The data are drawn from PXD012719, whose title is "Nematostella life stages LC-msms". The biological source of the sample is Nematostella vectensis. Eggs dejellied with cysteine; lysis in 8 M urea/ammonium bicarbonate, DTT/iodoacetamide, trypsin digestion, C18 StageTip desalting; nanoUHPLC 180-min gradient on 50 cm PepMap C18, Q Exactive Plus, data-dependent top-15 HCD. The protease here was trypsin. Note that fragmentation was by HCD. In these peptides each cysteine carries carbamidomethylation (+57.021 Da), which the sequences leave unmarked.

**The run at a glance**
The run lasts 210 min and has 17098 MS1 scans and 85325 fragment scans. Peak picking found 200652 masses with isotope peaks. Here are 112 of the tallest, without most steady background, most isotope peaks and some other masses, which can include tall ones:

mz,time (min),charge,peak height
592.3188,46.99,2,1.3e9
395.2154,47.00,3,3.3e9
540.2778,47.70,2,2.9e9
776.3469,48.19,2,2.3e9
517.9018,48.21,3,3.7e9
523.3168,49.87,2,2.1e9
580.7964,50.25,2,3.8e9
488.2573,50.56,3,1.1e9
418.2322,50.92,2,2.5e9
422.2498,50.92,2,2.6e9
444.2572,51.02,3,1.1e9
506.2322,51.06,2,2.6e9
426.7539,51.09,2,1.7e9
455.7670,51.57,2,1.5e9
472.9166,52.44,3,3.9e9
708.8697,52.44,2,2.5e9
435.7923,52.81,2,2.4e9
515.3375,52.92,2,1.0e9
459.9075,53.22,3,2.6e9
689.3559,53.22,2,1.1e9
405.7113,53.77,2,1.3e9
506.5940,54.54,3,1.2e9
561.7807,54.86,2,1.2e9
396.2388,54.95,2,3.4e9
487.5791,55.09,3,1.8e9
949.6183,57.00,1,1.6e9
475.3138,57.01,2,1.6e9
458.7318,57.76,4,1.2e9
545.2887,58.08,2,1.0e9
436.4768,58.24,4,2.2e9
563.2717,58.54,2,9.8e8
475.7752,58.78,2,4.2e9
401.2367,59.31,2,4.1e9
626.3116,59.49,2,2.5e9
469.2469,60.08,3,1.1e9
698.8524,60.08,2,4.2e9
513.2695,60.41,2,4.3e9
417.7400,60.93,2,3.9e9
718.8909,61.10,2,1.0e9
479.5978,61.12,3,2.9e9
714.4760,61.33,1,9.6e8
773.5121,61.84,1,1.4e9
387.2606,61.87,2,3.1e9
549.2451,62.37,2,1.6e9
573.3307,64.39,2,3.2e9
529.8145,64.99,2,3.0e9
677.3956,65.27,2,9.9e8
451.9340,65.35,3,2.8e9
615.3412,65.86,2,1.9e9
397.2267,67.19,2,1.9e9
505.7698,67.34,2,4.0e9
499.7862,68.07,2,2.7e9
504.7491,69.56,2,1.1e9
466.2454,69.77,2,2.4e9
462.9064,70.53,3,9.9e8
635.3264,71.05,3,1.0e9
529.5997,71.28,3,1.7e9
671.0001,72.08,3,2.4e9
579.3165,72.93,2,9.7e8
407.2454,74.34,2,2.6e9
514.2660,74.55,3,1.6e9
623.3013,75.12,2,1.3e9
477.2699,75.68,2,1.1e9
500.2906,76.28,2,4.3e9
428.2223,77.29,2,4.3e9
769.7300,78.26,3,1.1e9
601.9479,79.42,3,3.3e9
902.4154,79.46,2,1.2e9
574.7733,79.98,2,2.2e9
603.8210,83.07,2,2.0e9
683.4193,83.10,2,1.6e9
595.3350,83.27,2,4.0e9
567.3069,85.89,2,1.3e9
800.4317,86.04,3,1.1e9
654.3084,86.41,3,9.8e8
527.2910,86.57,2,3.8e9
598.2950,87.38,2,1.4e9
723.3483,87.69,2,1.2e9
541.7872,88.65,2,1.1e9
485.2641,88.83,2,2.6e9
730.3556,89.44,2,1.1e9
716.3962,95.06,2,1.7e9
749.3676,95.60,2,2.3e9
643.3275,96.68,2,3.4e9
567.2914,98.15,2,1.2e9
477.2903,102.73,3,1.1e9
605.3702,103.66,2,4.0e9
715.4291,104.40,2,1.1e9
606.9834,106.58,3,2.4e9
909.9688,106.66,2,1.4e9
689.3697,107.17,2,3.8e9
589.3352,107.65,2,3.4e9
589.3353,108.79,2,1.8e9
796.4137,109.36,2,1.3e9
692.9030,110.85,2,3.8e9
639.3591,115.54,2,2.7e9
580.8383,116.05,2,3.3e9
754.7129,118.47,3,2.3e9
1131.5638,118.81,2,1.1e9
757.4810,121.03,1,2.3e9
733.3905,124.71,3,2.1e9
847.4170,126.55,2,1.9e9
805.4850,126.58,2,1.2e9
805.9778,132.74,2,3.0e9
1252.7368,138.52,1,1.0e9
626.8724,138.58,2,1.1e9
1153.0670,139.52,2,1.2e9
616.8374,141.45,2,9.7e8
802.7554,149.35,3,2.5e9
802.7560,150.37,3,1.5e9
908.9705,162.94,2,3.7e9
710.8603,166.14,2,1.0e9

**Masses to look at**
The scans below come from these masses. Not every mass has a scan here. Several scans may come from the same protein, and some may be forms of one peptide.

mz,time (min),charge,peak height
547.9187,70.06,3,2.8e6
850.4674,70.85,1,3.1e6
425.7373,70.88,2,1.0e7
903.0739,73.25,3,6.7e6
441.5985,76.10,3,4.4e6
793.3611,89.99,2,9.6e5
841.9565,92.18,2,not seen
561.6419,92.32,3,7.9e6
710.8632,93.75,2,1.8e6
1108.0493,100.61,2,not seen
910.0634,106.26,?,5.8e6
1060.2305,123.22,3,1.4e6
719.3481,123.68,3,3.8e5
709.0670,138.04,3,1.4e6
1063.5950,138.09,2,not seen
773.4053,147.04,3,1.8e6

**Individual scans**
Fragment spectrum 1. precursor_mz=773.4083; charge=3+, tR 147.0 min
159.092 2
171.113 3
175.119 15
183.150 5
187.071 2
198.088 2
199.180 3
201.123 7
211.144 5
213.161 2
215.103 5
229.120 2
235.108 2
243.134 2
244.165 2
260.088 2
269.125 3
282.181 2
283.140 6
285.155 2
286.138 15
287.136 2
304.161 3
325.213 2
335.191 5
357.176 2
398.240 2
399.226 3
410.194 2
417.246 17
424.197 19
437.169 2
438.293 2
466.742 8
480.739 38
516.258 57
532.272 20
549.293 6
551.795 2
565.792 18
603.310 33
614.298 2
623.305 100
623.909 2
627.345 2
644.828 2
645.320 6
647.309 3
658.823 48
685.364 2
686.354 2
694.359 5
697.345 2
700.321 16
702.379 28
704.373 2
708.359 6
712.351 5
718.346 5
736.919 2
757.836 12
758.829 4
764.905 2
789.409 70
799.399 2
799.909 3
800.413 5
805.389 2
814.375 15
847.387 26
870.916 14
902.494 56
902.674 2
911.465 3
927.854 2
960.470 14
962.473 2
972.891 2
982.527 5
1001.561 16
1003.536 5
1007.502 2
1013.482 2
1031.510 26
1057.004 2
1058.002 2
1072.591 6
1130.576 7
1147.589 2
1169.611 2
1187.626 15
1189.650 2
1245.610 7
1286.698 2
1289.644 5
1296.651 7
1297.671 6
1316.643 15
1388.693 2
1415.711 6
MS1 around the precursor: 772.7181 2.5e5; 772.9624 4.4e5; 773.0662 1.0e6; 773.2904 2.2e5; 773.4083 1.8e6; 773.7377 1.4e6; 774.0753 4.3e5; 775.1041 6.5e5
Match: unidentified

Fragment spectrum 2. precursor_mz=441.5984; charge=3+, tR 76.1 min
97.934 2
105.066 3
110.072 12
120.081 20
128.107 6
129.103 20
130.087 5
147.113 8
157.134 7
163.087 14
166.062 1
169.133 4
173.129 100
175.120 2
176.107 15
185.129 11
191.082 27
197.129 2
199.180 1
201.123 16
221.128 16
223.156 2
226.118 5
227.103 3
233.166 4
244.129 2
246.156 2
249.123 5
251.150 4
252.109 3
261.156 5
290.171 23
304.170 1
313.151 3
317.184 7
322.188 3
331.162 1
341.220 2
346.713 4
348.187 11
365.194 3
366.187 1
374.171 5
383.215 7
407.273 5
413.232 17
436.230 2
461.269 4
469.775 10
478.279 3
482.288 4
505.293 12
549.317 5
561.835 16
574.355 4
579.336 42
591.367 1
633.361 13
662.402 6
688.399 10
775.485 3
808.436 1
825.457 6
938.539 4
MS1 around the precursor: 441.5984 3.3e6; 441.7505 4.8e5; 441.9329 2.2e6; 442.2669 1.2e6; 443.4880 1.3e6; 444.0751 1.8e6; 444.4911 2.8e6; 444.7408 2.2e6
Match: SIIALHNLISNK (high)
Protein: 26S proteasome non-ATPase regulatory subunit 7 (NEMVEDRAFT_v1g161920, A7RRK5)
Interpreted peaks:
- H immonium, 110.072
- y1-H2O, 129.103
- y1-NH3, 130.087
- y1, 147.113
- internal IA-CO, 157.134
- a2, 173.129
- internal IA, 185.129
- b2, 201.123
- internal LH-CO, 223.156
- y2-NH3, 244.129
- internal LH, 251.150
- internal HN, 252.109
- y2, 261.156
- internal ALH, 322.188
- y3-NH3, 331.162
- internal NLI, 341.220
- y3, 348.187
- internal LHN, 365.194
- y7++, 413.232
- internal ALHN, 436.230
- y4, 461.269
- y8++, 469.775
- internal LHNL, 478.279
- y9++, 505.293
- y10++, 561.835
- y5, 574.355
- y6, 688.399
- y7-NH3, 808.436
- y7, 825.457
- y8, 938.539

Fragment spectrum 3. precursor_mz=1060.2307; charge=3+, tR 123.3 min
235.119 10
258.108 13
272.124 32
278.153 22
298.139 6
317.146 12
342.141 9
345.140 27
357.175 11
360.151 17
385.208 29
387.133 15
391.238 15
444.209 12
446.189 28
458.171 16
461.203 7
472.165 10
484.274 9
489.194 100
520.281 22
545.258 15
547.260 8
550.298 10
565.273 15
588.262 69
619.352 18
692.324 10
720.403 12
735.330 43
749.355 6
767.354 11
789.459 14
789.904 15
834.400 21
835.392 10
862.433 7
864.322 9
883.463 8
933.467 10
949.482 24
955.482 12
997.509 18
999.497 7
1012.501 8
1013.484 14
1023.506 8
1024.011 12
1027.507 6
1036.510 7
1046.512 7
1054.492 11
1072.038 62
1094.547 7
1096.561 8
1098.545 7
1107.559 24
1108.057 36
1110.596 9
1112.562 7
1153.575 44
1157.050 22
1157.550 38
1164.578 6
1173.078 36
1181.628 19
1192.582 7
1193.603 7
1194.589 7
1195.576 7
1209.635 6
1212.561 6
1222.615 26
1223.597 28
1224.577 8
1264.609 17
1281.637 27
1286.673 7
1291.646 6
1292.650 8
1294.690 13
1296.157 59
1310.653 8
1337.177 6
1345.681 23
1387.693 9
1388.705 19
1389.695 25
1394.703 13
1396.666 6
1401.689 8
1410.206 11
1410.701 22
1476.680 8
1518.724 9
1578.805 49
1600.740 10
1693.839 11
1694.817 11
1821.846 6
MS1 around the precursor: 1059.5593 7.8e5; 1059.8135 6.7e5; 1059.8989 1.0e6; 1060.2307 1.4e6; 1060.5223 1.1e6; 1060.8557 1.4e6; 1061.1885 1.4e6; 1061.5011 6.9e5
Match: no reliable match

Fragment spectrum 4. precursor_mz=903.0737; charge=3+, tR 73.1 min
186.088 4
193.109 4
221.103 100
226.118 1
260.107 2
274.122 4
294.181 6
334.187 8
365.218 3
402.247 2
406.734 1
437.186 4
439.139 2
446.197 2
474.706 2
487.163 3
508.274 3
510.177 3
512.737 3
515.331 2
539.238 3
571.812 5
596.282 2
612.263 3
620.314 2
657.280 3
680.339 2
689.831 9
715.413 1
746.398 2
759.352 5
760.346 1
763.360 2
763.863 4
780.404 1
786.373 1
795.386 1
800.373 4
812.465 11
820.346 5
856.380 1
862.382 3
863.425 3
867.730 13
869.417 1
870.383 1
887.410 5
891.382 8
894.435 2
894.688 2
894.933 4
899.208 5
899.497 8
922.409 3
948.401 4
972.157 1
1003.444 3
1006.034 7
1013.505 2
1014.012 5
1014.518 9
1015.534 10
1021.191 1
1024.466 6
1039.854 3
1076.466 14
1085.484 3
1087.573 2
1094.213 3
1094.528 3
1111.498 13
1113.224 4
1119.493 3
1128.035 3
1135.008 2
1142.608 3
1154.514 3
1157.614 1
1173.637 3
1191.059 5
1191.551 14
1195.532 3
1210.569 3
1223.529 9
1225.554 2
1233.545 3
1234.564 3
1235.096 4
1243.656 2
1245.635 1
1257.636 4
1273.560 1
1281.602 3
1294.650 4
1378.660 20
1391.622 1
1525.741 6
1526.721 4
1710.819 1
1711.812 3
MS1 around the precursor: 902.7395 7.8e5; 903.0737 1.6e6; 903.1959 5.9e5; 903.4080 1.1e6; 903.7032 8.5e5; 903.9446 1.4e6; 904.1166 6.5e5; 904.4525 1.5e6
Match: no confident match

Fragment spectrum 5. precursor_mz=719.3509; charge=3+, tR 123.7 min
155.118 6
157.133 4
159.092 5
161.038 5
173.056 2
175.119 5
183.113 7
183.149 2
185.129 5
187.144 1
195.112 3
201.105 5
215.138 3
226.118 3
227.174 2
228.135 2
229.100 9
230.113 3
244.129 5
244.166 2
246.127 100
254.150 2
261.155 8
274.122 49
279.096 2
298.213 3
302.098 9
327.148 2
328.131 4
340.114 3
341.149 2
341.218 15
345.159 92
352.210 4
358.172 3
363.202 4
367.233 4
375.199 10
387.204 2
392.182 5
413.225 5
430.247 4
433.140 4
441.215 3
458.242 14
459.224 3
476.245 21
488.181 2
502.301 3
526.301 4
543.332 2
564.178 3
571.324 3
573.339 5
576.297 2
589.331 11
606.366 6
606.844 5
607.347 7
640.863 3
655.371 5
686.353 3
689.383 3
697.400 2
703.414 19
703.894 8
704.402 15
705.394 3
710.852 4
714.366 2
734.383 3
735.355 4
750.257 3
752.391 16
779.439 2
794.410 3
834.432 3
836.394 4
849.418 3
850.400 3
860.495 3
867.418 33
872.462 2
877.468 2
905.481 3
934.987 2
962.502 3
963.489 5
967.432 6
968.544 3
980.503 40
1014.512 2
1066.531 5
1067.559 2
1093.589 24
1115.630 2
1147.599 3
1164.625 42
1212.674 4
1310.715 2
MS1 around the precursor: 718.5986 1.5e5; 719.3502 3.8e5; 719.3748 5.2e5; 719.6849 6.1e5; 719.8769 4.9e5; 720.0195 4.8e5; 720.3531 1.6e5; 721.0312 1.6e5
Match: DGEMMWPPPPIAMPPPAPPK (fairly high)
Protein: NAD(P) transhydrogenase, mitochondrial (NEMVEDRAFT_v1g211039, A7SEI9)
Interpreted peaks:
- W immonium, 159.092
- b2, 173.056
- y2, 244.166
- b3, 302.098
- y3, 341.218
- y7++, 352.210
- b4, 433.140
- b5, 564.178
- y6-NH3, 589.331
- y6, 606.366
- y12++, 606.844
- y12++ isotope, 607.347
- y13++, 655.371
- y7, 703.414
- y14++, 703.894
- b6, 750.257
- y9, 905.481
- y11, 1115.630
- y12, 1212.674
Apparently also in the isolation window: CLALLDYLTNNK, charge 2, m/z 719.38; its peaks: y2 261.155, b2 274.122, b3 345.159, y3 375.199, b4 458.242, y4 476.245, b5 571.324, b6 686.353, y6 752.391, b7 849.418, y7 867.418, b8 962.502, y8 980.503, y9 1093.589, y10 1164.625

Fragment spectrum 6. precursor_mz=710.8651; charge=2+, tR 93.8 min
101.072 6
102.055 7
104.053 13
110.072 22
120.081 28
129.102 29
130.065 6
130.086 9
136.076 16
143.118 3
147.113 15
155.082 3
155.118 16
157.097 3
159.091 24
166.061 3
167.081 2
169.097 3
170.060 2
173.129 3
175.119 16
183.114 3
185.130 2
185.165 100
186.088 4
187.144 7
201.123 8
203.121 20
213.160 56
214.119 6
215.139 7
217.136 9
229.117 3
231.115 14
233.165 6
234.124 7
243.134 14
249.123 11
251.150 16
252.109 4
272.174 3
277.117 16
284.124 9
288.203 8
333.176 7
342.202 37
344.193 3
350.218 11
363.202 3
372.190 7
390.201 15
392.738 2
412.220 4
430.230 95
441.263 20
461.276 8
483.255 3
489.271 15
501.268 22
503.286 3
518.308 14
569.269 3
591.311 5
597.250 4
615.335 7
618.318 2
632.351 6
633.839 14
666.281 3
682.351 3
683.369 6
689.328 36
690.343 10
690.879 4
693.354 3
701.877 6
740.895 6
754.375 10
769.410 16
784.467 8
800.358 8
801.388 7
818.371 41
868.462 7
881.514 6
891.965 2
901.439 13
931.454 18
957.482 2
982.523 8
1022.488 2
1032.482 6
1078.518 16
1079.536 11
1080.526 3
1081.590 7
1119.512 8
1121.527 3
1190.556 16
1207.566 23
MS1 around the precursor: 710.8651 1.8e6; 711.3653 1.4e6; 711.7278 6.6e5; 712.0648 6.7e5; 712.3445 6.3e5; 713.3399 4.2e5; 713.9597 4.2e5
Match: VIEFIEGMAPGEK at M+1 (high)
Protein: RNA helicase (NEMVEDRAFT_v1g21616, A7S9G4)
Interpreted peaks:
- E immonium, 102.055
- M immonium, 104.053
- F immonium, 120.081
- y1-H2O, 129.102
- y1-NH3, 130.086
- y1, 147.113
- internal PG, 155.082
- internal AP, 169.097
- a2, 185.165
- b2, 213.160
- internal IE-CO, 215.139
- internal IE, 243.134
- internal EF-CO, 249.123
- internal EF, 277.117
- internal PGE, 284.124
- y3, 333.176
- b3, 342.202
- internal IEF-H2O, 372.190
- internal IEF, 390.201
- y4-H2O, 412.220
- y4, 430.230
- a4, 461.276
- y5-H2O, 483.255
- b4, 489.271
- y5, 501.268
- internal IEFI, 503.286
- y7, 689.328
- y8-H2O, 800.358
- y8, 818.371
- y9, 931.454
- y10, 1078.518
- y11, 1207.566

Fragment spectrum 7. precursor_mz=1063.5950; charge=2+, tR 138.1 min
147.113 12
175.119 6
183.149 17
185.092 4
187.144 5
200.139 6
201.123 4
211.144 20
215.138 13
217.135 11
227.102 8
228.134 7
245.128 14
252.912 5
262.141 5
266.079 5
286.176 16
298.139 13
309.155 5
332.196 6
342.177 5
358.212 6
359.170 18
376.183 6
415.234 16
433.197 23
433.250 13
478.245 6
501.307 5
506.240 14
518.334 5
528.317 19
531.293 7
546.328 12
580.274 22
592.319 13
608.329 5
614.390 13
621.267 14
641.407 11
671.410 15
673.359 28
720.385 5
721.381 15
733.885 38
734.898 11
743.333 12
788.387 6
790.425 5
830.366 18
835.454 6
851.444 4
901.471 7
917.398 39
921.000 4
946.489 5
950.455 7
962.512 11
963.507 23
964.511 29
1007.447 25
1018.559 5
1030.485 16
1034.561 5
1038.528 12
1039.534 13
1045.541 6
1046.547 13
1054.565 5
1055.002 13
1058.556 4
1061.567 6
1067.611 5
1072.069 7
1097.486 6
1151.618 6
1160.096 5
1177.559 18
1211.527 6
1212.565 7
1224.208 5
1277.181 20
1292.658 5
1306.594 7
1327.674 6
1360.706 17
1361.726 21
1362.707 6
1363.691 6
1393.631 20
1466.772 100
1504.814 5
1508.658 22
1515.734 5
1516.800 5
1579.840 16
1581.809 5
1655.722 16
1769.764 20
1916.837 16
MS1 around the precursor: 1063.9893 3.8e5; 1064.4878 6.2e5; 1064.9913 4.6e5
Match: TLAFLLPAFLHIDGQELAR at M+1 (high)
Protein: RNA helicase (NEMVEDRAFT_v1g21616, A7S9G4)
Interpreted peaks:
- y1, 175.119
- a2, 187.144
- b2, 215.138
- b3, 286.176
- internal LAF, 332.196
- b4-H2O, 415.234
- b4, 433.250
- a5, 518.334
- b5-H2O, 528.317
- b5, 546.328
- b6-H2O, 641.407
- y6, 673.359
- y13++, 733.885
- y7, 788.387
- y14++, 790.425
- y8, 901.471
- y9, 1038.528
- y9 isotope, 1039.534
- parent-NH3++, 1054.565
- y10, 1151.618
- y13, 1466.772
- y14, 1579.840

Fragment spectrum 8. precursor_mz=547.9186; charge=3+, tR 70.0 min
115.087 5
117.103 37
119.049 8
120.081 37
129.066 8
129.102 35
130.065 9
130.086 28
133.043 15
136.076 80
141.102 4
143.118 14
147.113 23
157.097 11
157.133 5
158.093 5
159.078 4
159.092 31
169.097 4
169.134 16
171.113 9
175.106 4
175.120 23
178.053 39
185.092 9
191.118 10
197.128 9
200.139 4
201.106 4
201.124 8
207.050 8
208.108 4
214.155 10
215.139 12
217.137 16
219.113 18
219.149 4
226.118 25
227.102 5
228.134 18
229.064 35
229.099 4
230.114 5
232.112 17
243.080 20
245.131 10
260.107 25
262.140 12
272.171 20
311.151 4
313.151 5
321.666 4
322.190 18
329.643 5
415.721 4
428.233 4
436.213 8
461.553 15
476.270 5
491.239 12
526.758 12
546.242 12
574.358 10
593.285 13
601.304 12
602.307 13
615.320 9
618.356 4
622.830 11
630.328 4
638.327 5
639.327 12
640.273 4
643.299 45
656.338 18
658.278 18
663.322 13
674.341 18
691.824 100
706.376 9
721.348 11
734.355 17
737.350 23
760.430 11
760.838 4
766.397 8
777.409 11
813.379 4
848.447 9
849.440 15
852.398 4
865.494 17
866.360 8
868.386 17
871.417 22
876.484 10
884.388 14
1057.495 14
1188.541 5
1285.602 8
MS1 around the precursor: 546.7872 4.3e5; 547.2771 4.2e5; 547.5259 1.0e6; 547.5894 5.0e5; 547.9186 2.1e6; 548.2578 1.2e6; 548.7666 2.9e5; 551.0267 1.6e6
Match: VCPPMWHASQWSR (high)
Protein: PLAC domain-containing protein (NEMVEDRAFT_v1g99266, A7RZX8)
Interpreted peaks:
- C(cam) immonium, 133.043
- y1-NH3, 158.093
- W immonium, 159.092
- y1, 175.120
- a2, 232.112
- b2, 260.107
- y7++, 436.213
- y11+++, 461.553
- y10++, 643.299
- y5, 663.322
- y11++, 691.824
- y6, 734.355
- y7, 871.417
- y8, 1057.495
- y9, 1188.541
- y10, 1285.602

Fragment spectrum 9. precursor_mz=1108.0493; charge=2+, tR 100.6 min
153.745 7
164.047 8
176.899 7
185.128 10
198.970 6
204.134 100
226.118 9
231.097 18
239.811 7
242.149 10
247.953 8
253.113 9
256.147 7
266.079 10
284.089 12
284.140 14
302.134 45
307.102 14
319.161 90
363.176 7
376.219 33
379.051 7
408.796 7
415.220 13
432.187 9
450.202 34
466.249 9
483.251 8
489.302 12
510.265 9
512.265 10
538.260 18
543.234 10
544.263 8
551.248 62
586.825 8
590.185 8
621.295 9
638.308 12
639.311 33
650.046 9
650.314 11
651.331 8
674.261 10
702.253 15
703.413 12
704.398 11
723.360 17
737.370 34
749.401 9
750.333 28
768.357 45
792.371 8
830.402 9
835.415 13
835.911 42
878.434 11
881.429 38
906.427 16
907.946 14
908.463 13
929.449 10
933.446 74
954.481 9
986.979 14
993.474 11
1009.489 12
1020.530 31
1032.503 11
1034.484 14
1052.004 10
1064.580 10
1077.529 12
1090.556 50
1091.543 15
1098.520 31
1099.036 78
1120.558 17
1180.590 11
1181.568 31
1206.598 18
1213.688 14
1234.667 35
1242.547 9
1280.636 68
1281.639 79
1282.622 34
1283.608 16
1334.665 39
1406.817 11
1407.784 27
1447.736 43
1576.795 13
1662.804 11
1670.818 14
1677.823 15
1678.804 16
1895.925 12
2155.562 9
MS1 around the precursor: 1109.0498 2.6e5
Match: IEGTHTEIQADSAIEMLTGAK (high)
Protein: NAD(P) transhydrogenase, mitochondrial (NEMVEDRAFT_v1g211039, A7SEI9)
Interpreted peaks:
- y4, 376.219
- y5, 489.302
- a5, 510.265
- b5, 538.260
- b6-H2O, 621.295
- b6, 639.311
- b7-H2O, 750.333
- b7, 768.357
- y16-H2O++, 830.402
- b8, 881.429
- y17++, 907.946
- y19++, 986.979
- b9, 1009.489
- y10, 1020.530
- parent-H2O++, 1099.036
- y12, 1206.598
- y13, 1334.665
- y14, 1447.736
- y15, 1576.795
- y16, 1677.823

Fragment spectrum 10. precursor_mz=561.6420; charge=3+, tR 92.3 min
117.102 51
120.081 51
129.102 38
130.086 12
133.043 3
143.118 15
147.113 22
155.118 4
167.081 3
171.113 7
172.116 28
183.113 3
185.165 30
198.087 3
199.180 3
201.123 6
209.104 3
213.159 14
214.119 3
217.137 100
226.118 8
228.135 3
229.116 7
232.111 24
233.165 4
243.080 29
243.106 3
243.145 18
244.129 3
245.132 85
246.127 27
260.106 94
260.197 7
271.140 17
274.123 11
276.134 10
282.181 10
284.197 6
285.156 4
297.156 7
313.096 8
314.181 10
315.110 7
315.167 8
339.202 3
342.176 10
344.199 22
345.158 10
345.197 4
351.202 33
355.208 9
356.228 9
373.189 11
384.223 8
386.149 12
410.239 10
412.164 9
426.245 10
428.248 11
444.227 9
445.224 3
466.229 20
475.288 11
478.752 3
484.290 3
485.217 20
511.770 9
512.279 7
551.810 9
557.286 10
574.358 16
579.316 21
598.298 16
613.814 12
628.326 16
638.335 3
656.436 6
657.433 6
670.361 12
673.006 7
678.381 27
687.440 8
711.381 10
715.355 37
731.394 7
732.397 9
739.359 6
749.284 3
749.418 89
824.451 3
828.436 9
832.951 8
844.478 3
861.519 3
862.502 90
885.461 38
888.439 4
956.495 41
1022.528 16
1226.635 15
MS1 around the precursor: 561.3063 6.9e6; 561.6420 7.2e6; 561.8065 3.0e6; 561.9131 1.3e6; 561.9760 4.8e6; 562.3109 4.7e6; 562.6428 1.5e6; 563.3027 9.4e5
Match: MLVIGGGVAGLSAMAHAK (high)
Protein: NAD(P) transhydrogenase, mitochondrial (NEMVEDRAFT_v1g211039, A7SEI9)
Interpreted peaks:
- y1-H2O, 129.102
- y1-NH3, 130.086
- y1, 147.113
- y2-NH3, 201.123
- internal GGV, 214.119
- a2, 217.137
- internal IGG, 228.135
- b2, 245.132
- internal GGGV, 271.140
- internal AMA, 274.123
- internal IGGG, 285.156
- b3, 344.199
- y3, 355.208
- y4, 426.245
- y10++, 478.752
- y5, 557.286
- y14++, 613.814
- y6, 628.326
- y15++, 670.361
- y16-NH3++, 711.381
- y7, 715.355
- y8, 828.436
- y9, 885.461
- y10, 956.495
- y14, 1226.635

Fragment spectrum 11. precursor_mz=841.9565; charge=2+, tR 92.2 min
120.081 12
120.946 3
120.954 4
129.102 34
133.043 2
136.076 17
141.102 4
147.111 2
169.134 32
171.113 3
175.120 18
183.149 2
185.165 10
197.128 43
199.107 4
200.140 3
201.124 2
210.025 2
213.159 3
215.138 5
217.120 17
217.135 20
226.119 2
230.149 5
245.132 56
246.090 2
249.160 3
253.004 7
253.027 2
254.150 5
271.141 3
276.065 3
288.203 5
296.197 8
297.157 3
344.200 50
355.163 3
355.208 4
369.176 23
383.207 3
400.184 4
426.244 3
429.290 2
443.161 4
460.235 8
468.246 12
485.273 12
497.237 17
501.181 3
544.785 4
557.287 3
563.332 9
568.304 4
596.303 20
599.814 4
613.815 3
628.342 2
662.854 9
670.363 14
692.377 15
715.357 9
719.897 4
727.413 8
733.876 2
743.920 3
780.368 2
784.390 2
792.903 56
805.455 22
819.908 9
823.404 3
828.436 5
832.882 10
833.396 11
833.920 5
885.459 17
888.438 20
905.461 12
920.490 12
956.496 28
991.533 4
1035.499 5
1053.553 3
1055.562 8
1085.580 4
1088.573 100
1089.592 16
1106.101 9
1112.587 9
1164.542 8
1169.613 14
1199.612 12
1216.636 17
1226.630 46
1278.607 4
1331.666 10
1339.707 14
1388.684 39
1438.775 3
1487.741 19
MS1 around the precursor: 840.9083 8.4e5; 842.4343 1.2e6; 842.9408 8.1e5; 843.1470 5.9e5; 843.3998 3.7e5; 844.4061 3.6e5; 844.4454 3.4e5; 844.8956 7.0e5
Same neutral mass as scan 10, in a different charge state and at about the same time. The peaks in common include scan 10's y5, y7, y8, y9, y10, y14, y14++ and y15++.
Match: MLVIGGGVAGLSAMAHAK (high)
Protein: NAD(P) transhydrogenase, mitochondrial (NEMVEDRAFT_v1g211039, A7SEI9)
Interpreted peaks:
- y1-H2O, 129.102
- y1, 147.111
- y2-H2O, 200.140
- y2-NH3, 201.124
- a2, 217.135
- b2, 245.132
- internal GGGV, 271.141
- b3, 344.200
- y3, 355.208
- y4, 426.244
- y5, 557.287
- y14++, 613.815
- b7, 628.342
- y15++, 670.363
- y7, 715.357
- y16++, 719.897
- b8, 727.413
- y8, 828.436
- y9, 885.459
- y10, 956.496
- y11, 1055.562
- y12, 1112.587
- y13, 1169.613
- y14, 1226.630
- y15, 1339.707
- y16, 1438.775
Apparently also in the isolation window: VPVGDQPADIEFQIR, charge 2, m/z 842.44; its peaks: y1 175.120, b2 197.128, y2 288.203, b3 296.197, b5 468.246, y4 563.332, b6 596.303, y6 805.455, y9 1088.573, y10 1216.636, y12 1388.684, y13 1487.741

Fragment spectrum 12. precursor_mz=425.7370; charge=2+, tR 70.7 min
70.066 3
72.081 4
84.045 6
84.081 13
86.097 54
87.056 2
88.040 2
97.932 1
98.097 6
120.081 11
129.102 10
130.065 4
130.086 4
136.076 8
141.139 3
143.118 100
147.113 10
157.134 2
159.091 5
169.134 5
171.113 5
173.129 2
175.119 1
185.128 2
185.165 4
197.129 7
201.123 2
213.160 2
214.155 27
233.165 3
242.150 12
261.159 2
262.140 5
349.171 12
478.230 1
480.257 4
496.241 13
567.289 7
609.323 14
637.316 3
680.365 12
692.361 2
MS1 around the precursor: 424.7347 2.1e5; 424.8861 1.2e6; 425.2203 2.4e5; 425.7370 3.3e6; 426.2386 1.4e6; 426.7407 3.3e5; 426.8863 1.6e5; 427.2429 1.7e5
Match: QILYADK (fairly high)
Protein: Gamma-sarcoglycan (NEMVEDRAFT_v1g246044, A7SLK0)
Interpreted peaks:
- Q-NH3 immonium, 84.045
- K-NH3 immonium, 84.081
- L/I immonium, 86.097
- D immonium, 88.040
- y1-H2O, 129.102
- y1-NH3, 130.086
- Y immonium, 136.076
- y1, 147.113
- a2, 214.155
- b2, 242.150
- y2, 262.140
- y4-H2O, 478.230
- y4, 496.241
- y5, 609.323

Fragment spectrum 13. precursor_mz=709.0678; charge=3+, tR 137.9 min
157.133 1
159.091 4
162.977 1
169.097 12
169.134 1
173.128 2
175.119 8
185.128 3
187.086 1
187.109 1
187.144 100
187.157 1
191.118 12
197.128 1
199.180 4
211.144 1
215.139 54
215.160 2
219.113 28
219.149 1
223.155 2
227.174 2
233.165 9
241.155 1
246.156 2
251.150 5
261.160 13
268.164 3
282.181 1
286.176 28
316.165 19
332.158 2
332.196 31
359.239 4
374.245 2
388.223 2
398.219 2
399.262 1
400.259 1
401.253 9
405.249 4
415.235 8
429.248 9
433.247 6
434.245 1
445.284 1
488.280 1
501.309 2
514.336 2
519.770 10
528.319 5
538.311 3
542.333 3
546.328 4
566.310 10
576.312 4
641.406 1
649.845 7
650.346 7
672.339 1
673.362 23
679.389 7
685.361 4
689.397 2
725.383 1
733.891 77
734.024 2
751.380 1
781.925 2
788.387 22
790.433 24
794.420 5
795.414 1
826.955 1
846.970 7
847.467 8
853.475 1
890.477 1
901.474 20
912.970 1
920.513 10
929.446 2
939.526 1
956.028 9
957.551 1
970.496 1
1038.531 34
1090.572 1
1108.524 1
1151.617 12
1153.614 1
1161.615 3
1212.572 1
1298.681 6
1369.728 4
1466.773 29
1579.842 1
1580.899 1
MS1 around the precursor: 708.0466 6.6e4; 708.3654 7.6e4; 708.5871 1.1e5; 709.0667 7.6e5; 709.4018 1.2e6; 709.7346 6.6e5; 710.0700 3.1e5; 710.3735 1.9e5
Match: TLAFLLPAFLHIDGQELAR (high)
Protein: RNA helicase (NEMVEDRAFT_v1g21616, A7S9G4)
Interpreted peaks:
- internal LA-CO, 157.133
- internal PA, 169.097
- y1, 175.119
- internal LA, 185.128
- a2, 187.144
- internal AF-CO, 191.118
- b2-H2O, 197.128
- internal LL-CO, 199.180
- internal LP, 211.144
- b2, 215.139
- internal AF, 219.113
- internal LH-CO, 223.155
- internal LL, 227.174
- internal FL-CO, 233.165
- y2, 246.156
- internal LH, 251.150
- internal FL, 261.160
- b3-H2O, 268.164
- internal LPA, 282.181
- b3, 286.176
- internal PAF, 316.165
- internal LAF, 332.196
- y3, 359.239
- internal FLL, 374.245
- internal FLH, 398.219
- a4, 405.249
- b4-H2O, 415.235
- internal LPAF, 429.248
- b4, 433.247
- internal LAFL, 445.284
- y4, 488.280
- y9++, 519.770
- b5-H2O, 528.319
- b5, 546.328
- internal PAFLH, 566.310
- y10++, 576.312
- b6-H2O, 641.406
- y11++, 649.845
- y11++ isotope, 650.346
- y6, 673.362
- internal PAFLHI, 679.389
- y12++, 685.361
- y13-NH3++, 725.383
- y13++, 733.891
- y14-NH3++, 781.925
- y7, 788.387
- y14++, 790.433
- y15++, 846.970
- y15++ isotope, 847.467
- y8, 901.474
- y16++, 920.513
- y17++, 956.028
- y9, 1038.531
- y10, 1151.617
- y11, 1298.681
- y12, 1369.728
- y13, 1466.773

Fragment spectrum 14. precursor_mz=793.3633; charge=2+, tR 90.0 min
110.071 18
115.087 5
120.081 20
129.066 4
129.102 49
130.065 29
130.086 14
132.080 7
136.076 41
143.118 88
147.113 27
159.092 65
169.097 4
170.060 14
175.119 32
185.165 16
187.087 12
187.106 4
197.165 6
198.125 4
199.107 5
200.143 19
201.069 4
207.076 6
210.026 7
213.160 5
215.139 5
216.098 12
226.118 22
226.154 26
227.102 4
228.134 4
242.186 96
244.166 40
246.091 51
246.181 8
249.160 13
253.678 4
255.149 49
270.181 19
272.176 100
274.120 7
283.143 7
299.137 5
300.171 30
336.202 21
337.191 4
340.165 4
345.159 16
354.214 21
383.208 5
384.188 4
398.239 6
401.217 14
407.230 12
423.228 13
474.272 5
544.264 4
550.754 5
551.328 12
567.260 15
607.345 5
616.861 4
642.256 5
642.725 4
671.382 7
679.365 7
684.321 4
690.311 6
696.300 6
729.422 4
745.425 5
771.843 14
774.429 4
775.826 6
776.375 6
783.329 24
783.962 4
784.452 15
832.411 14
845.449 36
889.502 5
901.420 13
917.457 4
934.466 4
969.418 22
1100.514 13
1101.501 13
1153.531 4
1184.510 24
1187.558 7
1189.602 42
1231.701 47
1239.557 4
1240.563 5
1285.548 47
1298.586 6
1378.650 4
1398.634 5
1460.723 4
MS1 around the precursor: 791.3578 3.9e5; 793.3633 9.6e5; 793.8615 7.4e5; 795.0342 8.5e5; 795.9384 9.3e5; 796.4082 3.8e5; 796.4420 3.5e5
Match: WLTSQWSECYPK at M+1 (high)
Protein: PLAC domain-containing protein (NEMVEDRAFT_v1g99266, A7RZX8)
Interpreted peaks:
- y1-H2O, 129.102
- y1-NH3, 130.086
- Y immonium, 136.076
- y1, 147.113
- W immonium, 159.092
- y2-H2O, 226.154
- y2, 244.166
- a2, 272.176
- b2, 300.171
- b3-H2O, 383.208
- b3, 401.217
- y3, 407.230
- y4, 567.260
- y5, 696.300
- y6, 783.329
- y7, 969.418
- y9, 1184.510
- y10, 1285.548
- y11, 1398.634

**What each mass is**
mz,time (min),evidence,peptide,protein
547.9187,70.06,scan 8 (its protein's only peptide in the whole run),VCPPMWHASQWSR,PLAC domain-containing protein (A7RZX8) (rests on one peptide)
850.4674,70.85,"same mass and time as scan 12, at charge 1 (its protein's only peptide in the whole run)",QILYADK,Gamma-sarcoglycan (A7SLK0) (rests on one peptide)
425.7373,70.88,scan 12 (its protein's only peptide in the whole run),QILYADK,Gamma-sarcoglycan (A7SLK0) (rests on one peptide)
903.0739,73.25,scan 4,unassigned,-
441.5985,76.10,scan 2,SIIALHNLISNK,26S proteasome non-ATPase regulatory subunit 7 (A7RRK5)
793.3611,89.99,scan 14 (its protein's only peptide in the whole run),WLTSQWSECYPK at M+1,PLAC domain-containing protein (A7RZX8) (rests on one peptide)
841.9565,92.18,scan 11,MLVIGGGVAGLSAMAHAK,"NAD(P) transhydrogenase, mitochondrial (A7SEI9)"
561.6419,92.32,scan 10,MLVIGGGVAGLSAMAHAK,"NAD(P) transhydrogenase, mitochondrial (A7SEI9)"
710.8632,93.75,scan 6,VIEFIEGMAPGEK at M+1,RNA helicase (A7S9G4)
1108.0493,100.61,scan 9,IEGTHTEIQADSAIEMLTGAK,"NAD(P) transhydrogenase, mitochondrial (A7SEI9)"
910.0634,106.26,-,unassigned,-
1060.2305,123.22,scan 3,unassigned,-
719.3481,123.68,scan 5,DGEMMWPPPPIAMPPPAPPK,"NAD(P) transhydrogenase, mitochondrial (A7SEI9)"
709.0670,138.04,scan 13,TLAFLLPAFLHIDGQELAR,RNA helicase (A7S9G4)
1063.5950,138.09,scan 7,TLAFLLPAFLHIDGQELAR at M+1,RNA helicase (A7S9G4)
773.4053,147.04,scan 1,unassigned,-

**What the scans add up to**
- Scans 5, 9, 10 and 11: 3 peptides of NAD(P) transhydrogenase, mitochondrial (NEMVEDRAFT_v1g211039, A7SEI9). These scans cover residues 161-178, 354-373 and 823-843 of its 1005 residues.
- Scans 6, 7 and 13: 2 peptides of RNA helicase (NEMVEDRAFT_v1g21616, A7S9G4). These scans cover residues 75-93 and 270-282 of its 426 residues.
- Scans 8 and 14: 2 peptides of PLAC domain-containing protein (NEMVEDRAFT_v1g99266, A7RZX8). These scans cover residues 369-380 and 424-436 of its 530 residues.